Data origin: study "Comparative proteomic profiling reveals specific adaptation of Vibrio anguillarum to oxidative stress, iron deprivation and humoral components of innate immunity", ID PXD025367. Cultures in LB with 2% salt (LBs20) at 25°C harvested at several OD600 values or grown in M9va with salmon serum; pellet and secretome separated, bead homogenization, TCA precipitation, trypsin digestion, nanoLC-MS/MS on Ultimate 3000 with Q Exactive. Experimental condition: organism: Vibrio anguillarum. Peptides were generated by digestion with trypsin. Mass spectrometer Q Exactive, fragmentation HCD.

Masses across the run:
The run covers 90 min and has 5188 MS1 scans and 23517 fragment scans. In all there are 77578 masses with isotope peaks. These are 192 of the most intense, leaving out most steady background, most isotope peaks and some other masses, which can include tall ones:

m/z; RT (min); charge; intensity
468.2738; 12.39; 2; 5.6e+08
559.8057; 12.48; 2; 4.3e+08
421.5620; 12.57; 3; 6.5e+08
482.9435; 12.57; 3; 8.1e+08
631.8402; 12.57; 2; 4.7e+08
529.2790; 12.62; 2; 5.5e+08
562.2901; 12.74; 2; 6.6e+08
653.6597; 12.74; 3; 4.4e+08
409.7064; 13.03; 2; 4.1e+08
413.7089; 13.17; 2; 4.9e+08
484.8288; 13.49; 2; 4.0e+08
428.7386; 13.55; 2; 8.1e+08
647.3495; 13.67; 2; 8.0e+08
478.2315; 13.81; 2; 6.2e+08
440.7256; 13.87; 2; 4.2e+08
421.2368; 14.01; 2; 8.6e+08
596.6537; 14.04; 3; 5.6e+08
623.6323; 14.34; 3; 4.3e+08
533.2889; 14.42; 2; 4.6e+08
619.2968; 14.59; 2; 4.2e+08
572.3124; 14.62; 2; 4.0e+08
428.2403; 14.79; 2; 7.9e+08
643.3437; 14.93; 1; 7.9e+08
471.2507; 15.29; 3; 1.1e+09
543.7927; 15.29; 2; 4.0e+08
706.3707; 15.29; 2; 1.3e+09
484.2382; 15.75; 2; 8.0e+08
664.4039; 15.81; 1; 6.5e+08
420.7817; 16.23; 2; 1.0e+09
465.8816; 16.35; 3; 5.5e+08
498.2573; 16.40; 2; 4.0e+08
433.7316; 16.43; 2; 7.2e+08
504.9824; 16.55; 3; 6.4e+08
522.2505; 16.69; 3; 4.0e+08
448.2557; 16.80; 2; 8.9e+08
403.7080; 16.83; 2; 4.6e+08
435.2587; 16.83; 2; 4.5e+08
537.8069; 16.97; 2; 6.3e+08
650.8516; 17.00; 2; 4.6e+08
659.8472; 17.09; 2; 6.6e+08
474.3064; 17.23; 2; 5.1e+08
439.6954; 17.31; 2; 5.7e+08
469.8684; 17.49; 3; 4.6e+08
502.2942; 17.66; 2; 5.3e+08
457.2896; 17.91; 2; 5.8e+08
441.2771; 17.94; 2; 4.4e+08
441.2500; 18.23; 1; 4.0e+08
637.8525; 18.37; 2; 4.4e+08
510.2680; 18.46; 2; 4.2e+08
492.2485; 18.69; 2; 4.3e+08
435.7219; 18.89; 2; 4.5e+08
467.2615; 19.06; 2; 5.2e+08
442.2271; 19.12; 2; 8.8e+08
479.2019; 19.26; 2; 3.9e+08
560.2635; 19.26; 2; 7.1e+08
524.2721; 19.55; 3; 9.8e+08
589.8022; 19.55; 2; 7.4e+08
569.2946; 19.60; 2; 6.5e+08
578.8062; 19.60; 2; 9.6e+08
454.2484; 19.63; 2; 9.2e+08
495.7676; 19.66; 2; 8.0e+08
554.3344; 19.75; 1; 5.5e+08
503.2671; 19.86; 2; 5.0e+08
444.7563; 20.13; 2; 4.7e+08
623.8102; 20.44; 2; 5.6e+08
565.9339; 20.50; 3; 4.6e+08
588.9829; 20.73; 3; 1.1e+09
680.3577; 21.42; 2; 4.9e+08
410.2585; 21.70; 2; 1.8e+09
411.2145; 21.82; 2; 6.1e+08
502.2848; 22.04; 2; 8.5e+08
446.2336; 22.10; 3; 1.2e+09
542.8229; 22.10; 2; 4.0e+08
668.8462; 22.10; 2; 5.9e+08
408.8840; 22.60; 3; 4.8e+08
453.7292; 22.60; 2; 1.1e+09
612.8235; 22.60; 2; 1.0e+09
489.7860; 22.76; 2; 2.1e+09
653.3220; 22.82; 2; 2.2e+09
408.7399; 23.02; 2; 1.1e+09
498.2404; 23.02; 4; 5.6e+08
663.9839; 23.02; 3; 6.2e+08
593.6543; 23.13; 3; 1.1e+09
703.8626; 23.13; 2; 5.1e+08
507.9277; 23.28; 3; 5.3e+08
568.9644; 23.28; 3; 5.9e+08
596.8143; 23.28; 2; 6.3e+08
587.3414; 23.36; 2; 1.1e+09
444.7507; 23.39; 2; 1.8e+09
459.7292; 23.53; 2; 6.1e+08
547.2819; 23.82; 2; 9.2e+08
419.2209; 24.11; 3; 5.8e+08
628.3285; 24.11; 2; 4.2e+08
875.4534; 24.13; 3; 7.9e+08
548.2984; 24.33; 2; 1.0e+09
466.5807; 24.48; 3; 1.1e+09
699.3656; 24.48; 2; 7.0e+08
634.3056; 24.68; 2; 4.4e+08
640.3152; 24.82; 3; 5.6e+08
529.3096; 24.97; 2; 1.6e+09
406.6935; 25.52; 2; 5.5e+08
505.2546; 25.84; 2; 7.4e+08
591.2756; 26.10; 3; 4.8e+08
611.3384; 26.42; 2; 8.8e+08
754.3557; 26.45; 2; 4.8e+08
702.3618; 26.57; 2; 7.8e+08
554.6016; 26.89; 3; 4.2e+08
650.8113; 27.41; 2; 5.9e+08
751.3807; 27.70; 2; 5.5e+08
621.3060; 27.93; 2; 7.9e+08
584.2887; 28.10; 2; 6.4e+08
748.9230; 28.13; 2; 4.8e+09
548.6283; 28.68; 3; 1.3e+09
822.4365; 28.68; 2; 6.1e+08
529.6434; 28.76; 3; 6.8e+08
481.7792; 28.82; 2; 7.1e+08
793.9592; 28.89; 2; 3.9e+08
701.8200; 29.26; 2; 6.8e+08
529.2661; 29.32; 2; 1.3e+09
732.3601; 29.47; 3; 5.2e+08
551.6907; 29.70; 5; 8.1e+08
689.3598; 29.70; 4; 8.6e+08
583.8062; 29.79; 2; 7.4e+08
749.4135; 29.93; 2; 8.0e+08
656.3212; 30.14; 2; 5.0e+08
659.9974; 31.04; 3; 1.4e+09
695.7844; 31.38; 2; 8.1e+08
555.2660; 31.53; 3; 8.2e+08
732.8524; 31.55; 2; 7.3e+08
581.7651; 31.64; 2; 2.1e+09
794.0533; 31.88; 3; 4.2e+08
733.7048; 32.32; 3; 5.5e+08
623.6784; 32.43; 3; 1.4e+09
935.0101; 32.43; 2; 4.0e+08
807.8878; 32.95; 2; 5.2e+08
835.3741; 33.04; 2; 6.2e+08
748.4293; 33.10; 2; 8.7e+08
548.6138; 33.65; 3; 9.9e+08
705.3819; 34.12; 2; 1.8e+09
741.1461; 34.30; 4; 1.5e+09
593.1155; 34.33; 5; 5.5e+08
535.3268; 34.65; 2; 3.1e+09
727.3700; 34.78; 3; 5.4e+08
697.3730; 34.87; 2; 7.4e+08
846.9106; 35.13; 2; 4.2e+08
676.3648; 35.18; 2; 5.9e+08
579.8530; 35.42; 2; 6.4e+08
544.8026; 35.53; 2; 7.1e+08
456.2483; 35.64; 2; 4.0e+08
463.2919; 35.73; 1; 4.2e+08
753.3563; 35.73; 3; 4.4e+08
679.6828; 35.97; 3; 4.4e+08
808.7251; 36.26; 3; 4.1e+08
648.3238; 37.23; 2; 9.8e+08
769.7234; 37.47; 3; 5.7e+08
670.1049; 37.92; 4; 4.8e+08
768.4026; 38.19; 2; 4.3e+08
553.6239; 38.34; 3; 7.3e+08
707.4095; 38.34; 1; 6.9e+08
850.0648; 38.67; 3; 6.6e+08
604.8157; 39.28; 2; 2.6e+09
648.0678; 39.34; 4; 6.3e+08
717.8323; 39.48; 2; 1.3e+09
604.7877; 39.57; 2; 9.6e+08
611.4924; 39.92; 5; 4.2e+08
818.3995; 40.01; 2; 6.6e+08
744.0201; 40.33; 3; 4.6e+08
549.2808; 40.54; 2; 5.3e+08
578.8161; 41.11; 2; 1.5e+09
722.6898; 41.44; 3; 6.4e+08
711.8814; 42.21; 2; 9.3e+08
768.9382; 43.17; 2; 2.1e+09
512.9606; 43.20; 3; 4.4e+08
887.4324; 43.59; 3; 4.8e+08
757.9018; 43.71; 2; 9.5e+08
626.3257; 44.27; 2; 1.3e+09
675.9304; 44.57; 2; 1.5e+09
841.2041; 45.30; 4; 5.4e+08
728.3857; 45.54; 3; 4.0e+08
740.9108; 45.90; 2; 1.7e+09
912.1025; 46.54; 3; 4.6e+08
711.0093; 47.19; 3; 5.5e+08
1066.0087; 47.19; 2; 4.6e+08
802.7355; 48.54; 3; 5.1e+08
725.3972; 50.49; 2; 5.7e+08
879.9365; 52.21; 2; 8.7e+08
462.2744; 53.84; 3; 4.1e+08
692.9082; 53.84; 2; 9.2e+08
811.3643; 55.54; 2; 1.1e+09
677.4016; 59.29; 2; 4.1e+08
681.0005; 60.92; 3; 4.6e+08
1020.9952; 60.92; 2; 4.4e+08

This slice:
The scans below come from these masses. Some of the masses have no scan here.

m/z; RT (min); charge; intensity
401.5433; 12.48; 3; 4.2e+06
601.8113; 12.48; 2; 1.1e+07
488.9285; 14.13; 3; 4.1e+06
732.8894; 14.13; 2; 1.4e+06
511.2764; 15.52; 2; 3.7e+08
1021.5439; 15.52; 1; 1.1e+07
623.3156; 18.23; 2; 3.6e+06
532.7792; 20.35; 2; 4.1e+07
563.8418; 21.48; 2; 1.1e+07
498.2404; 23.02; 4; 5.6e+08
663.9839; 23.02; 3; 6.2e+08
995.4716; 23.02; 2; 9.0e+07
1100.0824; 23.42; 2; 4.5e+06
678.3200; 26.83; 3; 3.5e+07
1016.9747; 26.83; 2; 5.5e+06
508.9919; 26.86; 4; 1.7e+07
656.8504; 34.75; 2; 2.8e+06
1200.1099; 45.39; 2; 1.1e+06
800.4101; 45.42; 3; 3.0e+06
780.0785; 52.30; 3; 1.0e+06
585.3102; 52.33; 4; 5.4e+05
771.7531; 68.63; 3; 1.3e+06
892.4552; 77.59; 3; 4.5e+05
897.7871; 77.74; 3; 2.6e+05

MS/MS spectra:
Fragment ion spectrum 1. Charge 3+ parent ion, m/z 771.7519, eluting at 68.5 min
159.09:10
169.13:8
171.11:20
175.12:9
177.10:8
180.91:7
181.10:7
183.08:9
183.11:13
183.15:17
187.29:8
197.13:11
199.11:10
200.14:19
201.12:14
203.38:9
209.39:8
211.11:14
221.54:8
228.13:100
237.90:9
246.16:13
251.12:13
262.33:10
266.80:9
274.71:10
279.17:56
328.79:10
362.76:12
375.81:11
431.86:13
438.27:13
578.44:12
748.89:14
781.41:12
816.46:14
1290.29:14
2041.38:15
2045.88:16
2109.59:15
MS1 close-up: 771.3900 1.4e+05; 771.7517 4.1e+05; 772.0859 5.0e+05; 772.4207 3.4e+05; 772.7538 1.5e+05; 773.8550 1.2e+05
Best candidate: INLNLGPTPIQIHDLTYMFL, 0.60
What each peak is:
ion	m/z
a2	200.14
b2-NH3	211.11
b2	228.13
y2	279.17

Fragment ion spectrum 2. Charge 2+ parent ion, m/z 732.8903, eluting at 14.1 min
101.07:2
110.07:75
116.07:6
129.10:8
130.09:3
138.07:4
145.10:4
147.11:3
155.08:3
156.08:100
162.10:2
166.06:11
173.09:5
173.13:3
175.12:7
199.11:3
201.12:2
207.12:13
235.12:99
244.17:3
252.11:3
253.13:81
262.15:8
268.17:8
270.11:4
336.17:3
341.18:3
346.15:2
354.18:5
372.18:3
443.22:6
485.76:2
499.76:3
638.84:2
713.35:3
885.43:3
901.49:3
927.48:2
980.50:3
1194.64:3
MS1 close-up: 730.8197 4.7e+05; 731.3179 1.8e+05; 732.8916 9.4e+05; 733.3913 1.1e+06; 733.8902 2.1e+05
Best candidate: ATLPHHNNILTPH, 0.99
What each peak is:
ion	m/z
imm. H	110.07
y1-H2O	138.07
a2	145.10
b2-H2O	155.08
y1	156.08
b2	173.09
internal TP	199.11
y2-H2O	235.12
internal HN	252.11
y2	253.13
b3-H2O	268.17
y3-H2O	336.17
y3	354.18
internal PHH	372.18
b8++	443.22
b9++	499.76
internal PHHNNI	713.35
b8	885.43
y8-H2O	927.48
b9-H2O	980.50
b11-H2O	1194.64

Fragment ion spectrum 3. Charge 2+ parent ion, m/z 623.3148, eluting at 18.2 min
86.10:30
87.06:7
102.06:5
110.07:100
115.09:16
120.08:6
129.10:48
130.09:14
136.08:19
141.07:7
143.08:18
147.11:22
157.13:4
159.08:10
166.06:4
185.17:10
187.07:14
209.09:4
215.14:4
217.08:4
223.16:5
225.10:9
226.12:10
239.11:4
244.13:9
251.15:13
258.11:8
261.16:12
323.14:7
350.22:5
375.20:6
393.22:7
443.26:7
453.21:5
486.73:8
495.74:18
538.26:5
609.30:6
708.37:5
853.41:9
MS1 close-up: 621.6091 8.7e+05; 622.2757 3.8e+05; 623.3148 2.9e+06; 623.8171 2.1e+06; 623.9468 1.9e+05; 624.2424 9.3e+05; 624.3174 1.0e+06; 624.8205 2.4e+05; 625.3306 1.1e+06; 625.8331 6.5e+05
Best candidate: [Carbamyl]-VLHSEVYNNK, 0.85
What each peak is:
ion	m/z
imm. L/I	86.10
imm. N	87.06
imm. E	102.06
imm. H	110.07
a1	115.09
y1-H2O	129.10
y1-NH3	130.09
imm. Y	136.08
b1	143.08
y1	147.11
internal SE	217.08
internal LH-CO	223.16
internal HS	225.10
y2-NH3	244.13
internal LH	251.15
y2	261.16
y3	375.20
b3	393.22
internal HSEV	453.21
y8-H2O++	486.73
y8++	495.74
y4	538.26
b5	609.30
b6	708.37
y7	853.41

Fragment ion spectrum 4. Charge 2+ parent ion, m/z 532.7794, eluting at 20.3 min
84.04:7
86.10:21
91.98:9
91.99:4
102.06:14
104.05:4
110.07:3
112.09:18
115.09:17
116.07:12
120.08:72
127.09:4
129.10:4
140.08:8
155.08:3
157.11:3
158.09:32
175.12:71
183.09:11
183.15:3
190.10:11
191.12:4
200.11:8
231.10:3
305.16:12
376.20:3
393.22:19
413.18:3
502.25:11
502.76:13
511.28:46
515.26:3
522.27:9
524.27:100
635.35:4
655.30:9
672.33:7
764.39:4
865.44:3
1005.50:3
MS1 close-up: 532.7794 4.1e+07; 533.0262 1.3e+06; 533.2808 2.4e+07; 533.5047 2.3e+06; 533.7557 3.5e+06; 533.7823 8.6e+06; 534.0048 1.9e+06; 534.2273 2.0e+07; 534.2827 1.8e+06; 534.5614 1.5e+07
Best candidate: [Carbamyl]-RTELEAFR, 0.90
What each peak is:
ion	m/z
imm. E-H2O	84.04
imm. L/I	86.10
imm. E	102.06
imm. R-NH3	112.09
imm. F	120.08
y1-H2O	157.11
y1-NH3	158.09
y1	175.12
b1	200.11
internal TE	231.10
y2-NH3	305.16
y3-NH3	376.20
y3	393.22
b3-NH3	413.18
y4	522.27
prec-NH3++	524.27
y5	635.35
b5-NH3	655.30
b5	672.33
y6	764.39
y7	865.44

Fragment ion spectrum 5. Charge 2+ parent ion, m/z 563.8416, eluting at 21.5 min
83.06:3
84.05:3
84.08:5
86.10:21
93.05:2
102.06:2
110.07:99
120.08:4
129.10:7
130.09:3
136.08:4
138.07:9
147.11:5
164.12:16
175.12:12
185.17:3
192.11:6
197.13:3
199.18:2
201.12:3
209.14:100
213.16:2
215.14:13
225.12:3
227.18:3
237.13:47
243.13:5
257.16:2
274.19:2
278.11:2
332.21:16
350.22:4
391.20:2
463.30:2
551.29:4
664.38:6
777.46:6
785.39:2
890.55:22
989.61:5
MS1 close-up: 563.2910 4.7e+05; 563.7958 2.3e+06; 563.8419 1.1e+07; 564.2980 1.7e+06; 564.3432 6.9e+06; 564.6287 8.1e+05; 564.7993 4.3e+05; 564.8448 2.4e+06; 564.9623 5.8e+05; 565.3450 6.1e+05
Best candidate: HVLILYNVR, 0.99
What each peak is:
ion	m/z
imm. L/I	86.10
imm. H	110.07
imm. Y	136.08
y1	175.12
internal VL-CO	185.17
internal LI-CO	199.18
a2	209.14
internal VL	213.16
internal LI	227.18
b2	237.13
y2-NH3	257.16
y2	274.19
internal YN	278.11
b3-H2O	332.21
b3	350.22
internal LYN	391.20
b4	463.30
y4	551.29
y5	664.38
y6	777.46
y7	890.55
y8	989.61

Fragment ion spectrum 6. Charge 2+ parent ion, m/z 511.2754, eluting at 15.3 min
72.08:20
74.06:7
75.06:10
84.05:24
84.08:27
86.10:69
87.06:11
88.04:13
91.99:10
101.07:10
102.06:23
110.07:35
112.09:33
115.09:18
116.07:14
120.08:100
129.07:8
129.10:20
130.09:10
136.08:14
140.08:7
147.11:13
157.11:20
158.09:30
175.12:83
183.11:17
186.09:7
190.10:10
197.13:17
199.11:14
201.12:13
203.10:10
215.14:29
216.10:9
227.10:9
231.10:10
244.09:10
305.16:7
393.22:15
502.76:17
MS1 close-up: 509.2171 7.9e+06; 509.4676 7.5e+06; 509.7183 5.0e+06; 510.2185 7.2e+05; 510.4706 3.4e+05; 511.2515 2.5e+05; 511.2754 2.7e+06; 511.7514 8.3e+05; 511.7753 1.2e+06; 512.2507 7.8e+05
Best candidate: RTELEAFR, 0.85
What each peak is:
ion	m/z
imm. T	74.06
imm. E-H2O	84.05
imm. L/I	86.10
imm. E	102.06
imm. R-NH3	112.09
imm. F	120.08
y1-H2O	157.11
y1-NH3	158.09
y1	175.12
y2-NH3	305.16
y3	393.22
prec-NH3++	502.76

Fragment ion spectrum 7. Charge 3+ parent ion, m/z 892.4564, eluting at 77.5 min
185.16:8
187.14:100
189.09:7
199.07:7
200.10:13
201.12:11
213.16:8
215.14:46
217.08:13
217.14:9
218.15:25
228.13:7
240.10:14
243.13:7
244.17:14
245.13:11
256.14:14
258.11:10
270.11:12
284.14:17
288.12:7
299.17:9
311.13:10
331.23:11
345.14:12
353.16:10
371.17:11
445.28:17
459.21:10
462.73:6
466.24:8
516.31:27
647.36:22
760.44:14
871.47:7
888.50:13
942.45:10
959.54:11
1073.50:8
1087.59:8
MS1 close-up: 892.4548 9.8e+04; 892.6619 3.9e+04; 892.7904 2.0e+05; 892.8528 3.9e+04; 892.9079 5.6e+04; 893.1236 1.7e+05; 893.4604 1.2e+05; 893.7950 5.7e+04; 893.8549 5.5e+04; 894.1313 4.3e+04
Best candidate: TLEDPWSIM[Oxidation]LVASEQAQLMANLAK, 0.99
What each peak is:
ion	m/z
internal LV-CO	185.16
a2	187.14
internal SE-CO	189.09
internal SE-H2O	199.07
internal QA	200.10
y2-NH3	201.12
internal LV	213.16
b2	215.14
internal SE	217.08
internal LM-CO	217.14
y2	218.15
internal NL	228.13
internal EQ-H2O	240.10
internal LE	243.13
internal LM	245.13
internal PW-CO	256.14
internal EQ	258.11
internal ASE-H2O	270.11
internal PW	284.14
internal ASE	288.12
internal ANL	299.17
y3	331.23
internal SEQ	345.14
internal PWS-H2O	353.16
internal PWS	371.17
y4	445.28
b4	459.21
y5	516.31
y6	647.36
y7	760.44
y8-NH3	871.47
y8	888.50
b8	942.45
y9	959.54
y10	1087.59

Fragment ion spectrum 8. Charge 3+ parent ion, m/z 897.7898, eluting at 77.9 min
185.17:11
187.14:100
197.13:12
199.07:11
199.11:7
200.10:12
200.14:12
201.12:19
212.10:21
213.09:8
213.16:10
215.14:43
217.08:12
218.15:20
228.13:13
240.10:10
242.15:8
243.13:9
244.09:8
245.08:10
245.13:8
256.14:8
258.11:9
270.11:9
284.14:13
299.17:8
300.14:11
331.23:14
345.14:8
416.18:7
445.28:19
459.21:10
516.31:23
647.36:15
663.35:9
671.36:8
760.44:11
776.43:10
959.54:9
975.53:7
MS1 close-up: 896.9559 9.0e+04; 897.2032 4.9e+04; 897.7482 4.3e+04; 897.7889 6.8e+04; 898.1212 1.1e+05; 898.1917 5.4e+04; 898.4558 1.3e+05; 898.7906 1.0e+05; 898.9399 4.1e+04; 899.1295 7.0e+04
Compared with scan 7, this peptide measures about 16.00 Da heavier. Recurring here: scan 7's b2, b4, y2, y3, y4 and y5. Shifted by that mass: that scan's y6 to 663.35, y7 to 776.43, y9 to 975.53.
Best candidate: TLEDPWSIM[Oxidation]LVASEQAQLM[Oxidation]ANLAK, 0.85
What each peak is:
ion	m/z
internal LV-CO	185.17
a2	187.14
b2-H2O	197.13
internal SE-H2O	199.07
internal QA	200.10
y2-H2O	200.14
y2-NH3	201.12
internal DP	213.09
internal LV	213.16
b2	215.14
internal SE	217.08
y2	218.15
internal NL	228.13
internal EQ-H2O	240.10
internal QL	242.15
internal LE	243.13
internal ED	245.08
internal PW-CO	256.14
internal EQ	258.11
internal PW	284.14
internal ANL	299.17
y3	331.23
internal SEQ	345.14
internal ASEQ	416.18
y4	445.28
b4	459.21
y5	516.31
y6	663.35
y7	776.43
y9	975.53

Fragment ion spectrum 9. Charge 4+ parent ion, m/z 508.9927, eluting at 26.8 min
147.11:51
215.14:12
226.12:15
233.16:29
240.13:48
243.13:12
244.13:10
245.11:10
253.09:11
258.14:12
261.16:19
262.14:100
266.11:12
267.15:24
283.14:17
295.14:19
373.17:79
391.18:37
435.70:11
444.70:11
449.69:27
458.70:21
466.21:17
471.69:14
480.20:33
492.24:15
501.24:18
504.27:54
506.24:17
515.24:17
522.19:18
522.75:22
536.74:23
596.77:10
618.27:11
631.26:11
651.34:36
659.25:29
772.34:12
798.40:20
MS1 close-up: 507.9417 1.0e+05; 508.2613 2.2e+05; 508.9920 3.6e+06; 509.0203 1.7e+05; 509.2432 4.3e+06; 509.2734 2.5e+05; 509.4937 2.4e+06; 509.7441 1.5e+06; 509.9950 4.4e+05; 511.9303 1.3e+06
Best candidate: [Carbamyl]-EKPGDHDHIYFFLEDK, 0.25
What each peak is:
ion	m/z
y1	147.11
internal LE-CO	215.14
internal FL-CO	233.16
internal LE	243.13
y2-H2O	244.13
y2-NH3	245.11
internal DH	253.09
internal FL	261.16
y2	262.14
internal FF-CO	267.15
internal FF	295.14
y3-H2O	373.17
y3	391.18
b8-NH3++	471.69
b8++	480.20
y4	504.27
internal PGDHD	522.19
b9++	536.74
b10++	618.27
y5	651.34
internal PGDHDH	659.25
y6	798.40

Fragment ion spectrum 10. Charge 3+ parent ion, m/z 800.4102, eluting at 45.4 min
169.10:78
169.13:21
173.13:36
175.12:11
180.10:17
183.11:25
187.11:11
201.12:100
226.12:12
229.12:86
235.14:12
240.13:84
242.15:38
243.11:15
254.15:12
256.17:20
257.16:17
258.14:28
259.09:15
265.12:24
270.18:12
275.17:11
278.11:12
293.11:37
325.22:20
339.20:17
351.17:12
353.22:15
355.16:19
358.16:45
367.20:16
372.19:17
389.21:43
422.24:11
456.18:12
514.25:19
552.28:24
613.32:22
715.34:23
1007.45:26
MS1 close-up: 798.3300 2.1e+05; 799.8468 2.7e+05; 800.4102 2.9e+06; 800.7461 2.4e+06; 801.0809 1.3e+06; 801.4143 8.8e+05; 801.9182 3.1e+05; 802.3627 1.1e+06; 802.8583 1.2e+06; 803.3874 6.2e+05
Best candidate: VQ[Deamidated]EVGVLQPAAISVYEYYNQK, 0.90
What each peak is:
ion	m/z
internal PA	169.10
internal SV	187.11
a2	201.12
internal QP	226.12
b2	229.12
internal PAA	240.13
internal LQ	242.15
internal NQ	243.11
internal VGV	256.17
y2-H2O	257.16
y2-NH3	258.14
internal Q[Deamidated]E	259.09
internal YE-CO	265.12
internal GVL	270.18
y2	275.17
internal YN	278.11
internal YE	293.11
internal LQP	339.20
internal PAAI	353.22
b3	358.16
y3-NH3	372.19
y3	389.21
internal YEY	456.18
b5	514.25
y4	552.28
b6	613.32
y5	715.34
y7	1007.45

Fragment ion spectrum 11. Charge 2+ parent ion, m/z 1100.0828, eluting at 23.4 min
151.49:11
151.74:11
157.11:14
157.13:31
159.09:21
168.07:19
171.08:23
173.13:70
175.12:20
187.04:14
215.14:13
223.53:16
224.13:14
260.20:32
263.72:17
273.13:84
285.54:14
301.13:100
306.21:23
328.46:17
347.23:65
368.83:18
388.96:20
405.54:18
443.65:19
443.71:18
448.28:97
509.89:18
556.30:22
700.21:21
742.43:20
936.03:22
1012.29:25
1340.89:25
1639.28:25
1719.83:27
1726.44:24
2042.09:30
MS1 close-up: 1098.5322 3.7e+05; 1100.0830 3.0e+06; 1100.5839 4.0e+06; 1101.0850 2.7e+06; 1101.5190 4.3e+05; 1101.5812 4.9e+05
Best candidate: HYVRPHVGTYLDEAITSIK, 0.80
What each peak is:
ion	m/z
y2	260.20
a2	273.13
b2	301.13
y3	347.23
y4	448.28
b4	556.30

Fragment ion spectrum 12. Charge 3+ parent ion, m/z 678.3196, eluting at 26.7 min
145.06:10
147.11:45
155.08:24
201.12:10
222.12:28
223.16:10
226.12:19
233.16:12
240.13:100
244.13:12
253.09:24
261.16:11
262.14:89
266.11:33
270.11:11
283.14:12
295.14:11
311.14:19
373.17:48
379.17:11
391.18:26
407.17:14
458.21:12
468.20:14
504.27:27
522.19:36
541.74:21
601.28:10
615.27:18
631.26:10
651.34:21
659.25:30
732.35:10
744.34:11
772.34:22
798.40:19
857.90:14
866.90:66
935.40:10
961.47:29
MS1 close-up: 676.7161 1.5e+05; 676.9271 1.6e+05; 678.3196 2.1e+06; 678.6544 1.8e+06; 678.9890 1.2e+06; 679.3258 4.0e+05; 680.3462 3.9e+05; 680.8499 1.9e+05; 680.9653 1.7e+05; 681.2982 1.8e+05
Best candidate: [Carbamyl]-EKPGDHDHIYFFLEDK, 0.85
What each peak is:
ion	m/z
a1	145.06
y1	147.11
internal PG	155.08
internal FL-CO	233.16
y2-H2O	244.13
internal DH	253.09
internal FL	261.16
y2	262.14
internal PGD	270.11
b2-H2O	283.14
internal FF	295.14
internal YF	311.14
y3-H2O	373.17
y3	391.18
internal PGDH	407.17
internal YFF	458.21
y4	504.27
internal PGDHD	522.19
y5	651.34
internal PGDHDH	659.25
y11++	732.35
y6	798.40
y14-H2O++	857.90
y14++	866.90
b15-NH3++	935.40
y7	961.47

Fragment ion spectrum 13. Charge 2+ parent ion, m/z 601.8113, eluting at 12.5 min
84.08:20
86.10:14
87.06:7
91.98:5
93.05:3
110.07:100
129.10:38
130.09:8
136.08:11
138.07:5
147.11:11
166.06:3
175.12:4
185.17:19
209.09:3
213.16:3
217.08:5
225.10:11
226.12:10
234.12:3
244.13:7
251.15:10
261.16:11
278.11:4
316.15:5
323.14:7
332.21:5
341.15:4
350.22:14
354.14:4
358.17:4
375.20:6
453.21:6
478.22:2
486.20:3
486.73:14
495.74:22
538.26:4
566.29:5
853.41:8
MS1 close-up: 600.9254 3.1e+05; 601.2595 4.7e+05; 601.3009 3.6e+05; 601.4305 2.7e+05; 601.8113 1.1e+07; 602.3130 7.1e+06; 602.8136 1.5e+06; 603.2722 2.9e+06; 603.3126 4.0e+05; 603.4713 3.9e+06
Against scan 3, this peptide measures about 43.01 Da lighter. Recurring here: scan 3's y1, y2, y3, y4, y7 and y8++. Moved by the same mass: scan 3's b3 to 350.22, b5 to 566.29.
Best candidate: VLHSEVYNNK, 0.99
What each peak is:
ion	m/z
imm. K-NH3	84.08
imm. L/I	86.10
imm. N	87.06
imm. H	110.07
y1-H2O	129.10
y1-NH3	130.09
imm. Y	136.08
y1	147.11
a2	185.17
b2	213.16
internal SE	217.08
internal HS	225.10
y2-NH3	244.13
internal LH	251.15
y2	261.16
internal YN	278.11
internal SEV	316.15
b3-H2O	332.21
b3	350.22
internal HSE	354.14
y3-NH3	358.17
y3	375.20
internal HSEV	453.21
y8-H2O++	486.73
y8++	495.74
y4	538.26
b5	566.29
y7	853.41

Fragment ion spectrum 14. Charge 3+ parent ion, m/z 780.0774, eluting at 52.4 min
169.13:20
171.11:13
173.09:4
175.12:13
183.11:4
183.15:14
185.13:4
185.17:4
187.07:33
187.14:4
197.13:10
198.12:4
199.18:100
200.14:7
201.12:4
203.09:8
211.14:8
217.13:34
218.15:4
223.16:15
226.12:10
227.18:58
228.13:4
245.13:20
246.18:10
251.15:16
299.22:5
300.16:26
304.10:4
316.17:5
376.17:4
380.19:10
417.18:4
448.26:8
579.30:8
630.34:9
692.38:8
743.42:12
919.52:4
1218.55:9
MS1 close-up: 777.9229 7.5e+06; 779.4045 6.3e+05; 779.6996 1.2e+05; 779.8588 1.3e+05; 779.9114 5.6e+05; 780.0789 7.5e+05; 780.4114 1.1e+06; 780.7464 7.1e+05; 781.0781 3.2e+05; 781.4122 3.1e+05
Best candidate: HILHELPFMATENIIMAMVK, 0.90
What each peak is:
ion	m/z
a2	223.16
y2	246.18
b2	251.15
y4	448.26
y5	579.30
b5	630.34
y6	692.38
b6	743.42
y8	919.52

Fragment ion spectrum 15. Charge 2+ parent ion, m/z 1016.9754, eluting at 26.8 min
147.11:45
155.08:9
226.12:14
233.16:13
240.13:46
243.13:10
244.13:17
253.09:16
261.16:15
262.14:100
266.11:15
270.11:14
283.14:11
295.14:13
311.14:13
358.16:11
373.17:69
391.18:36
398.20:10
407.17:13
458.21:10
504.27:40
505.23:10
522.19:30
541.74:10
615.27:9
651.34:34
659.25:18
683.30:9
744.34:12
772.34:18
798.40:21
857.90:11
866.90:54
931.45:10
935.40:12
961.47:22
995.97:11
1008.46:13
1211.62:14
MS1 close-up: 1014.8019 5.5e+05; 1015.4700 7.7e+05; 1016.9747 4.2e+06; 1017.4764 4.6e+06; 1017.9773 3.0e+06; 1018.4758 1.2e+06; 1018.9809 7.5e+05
The same neutral mass as scan 12, in a different charge state and at about the same time. Shared peaks include that scan's y1, y2, y3, y4, y5, y6, y7 and y14++.
Best candidate: [Carbamyl]-EKPGDHDHIYFFLEDK, 0.75
What each peak is:
ion	m/z
y1	147.11
internal PG	155.08
internal FL-CO	233.16
internal LE	243.13
y2-H2O	244.13
internal DH	253.09
internal FL	261.16
y2	262.14
internal PGD	270.11
b2-H2O	283.14
internal FF	295.14
internal YF	311.14
internal LED	358.16
y3-H2O	373.17
y3	391.18
b3	398.20
internal PGDH	407.17
internal YFF	458.21
y4	504.27
internal FLED	505.23
internal PGDHD	522.19
y5	651.34
internal PGDHDH	659.25
b11-NH3++	683.30
y6	798.40
y14-H2O++	857.90
y14++	866.90
b15-NH3++	935.40
y7	961.47
prec-NH3++	1008.46
y9	1211.62

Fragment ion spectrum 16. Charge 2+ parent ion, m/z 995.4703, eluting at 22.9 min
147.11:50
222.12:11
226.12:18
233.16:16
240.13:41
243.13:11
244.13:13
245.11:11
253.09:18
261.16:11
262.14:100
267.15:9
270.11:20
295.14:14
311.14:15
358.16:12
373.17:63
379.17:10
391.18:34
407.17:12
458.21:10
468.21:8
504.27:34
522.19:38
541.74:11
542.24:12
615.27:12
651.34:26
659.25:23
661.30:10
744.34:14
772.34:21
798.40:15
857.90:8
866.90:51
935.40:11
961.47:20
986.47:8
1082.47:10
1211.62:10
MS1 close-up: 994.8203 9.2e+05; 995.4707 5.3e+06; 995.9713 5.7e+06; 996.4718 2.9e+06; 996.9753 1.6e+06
Relative to scan 12, this peptide measures about 43.01 Da lighter. Shared peaks include that scan's y1, y2, y3, y4, y5, y6, y7 and y14++.
Best candidate: EKPGDHDHIYFFLEDK, 0.99
What each peak is:
ion	m/z
y1	147.11
internal FL-CO	233.16
b2-H2O	240.13
internal LE	243.13
y2-H2O	244.13
y2-NH3	245.11
internal DH	253.09
internal FL	261.16
y2	262.14
internal FF-CO	267.15
internal PGD	270.11
internal FF	295.14
internal YF	311.14
internal LED	358.16
y3-H2O	373.17
y3	391.18
internal PGDH	407.17
internal YFF	458.21
y4	504.27
internal PGDHD	522.19
y5	651.34
internal PGDHDH	659.25
b11-H2O++	661.30
y6	798.40
y14-H2O++	857.90
y14++	866.90
y7	961.47
prec-H2O++	986.47
y9	1211.62

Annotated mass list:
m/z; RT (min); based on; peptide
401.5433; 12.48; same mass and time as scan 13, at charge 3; VLHSEVYNNK
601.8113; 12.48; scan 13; VLHSEVYNNK
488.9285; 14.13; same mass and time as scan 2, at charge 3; ATLPHHNNILTPH
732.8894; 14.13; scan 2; ATLPHHNNILTPH
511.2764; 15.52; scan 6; RTELEAFR
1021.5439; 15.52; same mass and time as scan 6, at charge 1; RTELEAFR
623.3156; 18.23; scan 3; [Carbamyl]-VLHSEVYNNK
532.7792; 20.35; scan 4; [Carbamyl]-RTELEAFR
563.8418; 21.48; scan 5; HVLILYNVR
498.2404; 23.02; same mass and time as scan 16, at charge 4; EKPGDHDHIYFFLEDK
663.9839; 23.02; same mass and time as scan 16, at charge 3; EKPGDHDHIYFFLEDK
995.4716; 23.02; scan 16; EKPGDHDHIYFFLEDK
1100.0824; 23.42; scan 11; HYVRPHVGTYLDEAITSIK (uncertain)
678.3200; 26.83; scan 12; [Carbamyl]-EKPGDHDHIYFFLEDK
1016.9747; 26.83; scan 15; [Carbamyl]-EKPGDHDHIYFFLEDK (uncertain)
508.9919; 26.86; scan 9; [Carbamyl]-EKPGDHDHIYFFLEDK (only a guess)
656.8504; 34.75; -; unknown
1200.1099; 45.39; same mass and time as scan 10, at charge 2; VQ[Deamidated]EVGVLQPAAISVYEYYNQK
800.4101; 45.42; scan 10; VQ[Deamidated]EVGVLQPAAISVYEYYNQK
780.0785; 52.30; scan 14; HILHELPFMATENIIMAMVK
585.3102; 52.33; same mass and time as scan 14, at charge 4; HILHELPFMATENIIMAMVK
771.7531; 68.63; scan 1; INLNLGPTPIQIHDLTYMFL (uncertain)
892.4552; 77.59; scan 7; TLEDPWSIM[Oxidation]LVASEQAQLMANLAK
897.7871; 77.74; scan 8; TLEDPWSIM[Oxidation]LVASEQAQLM[Oxidation]ANLAK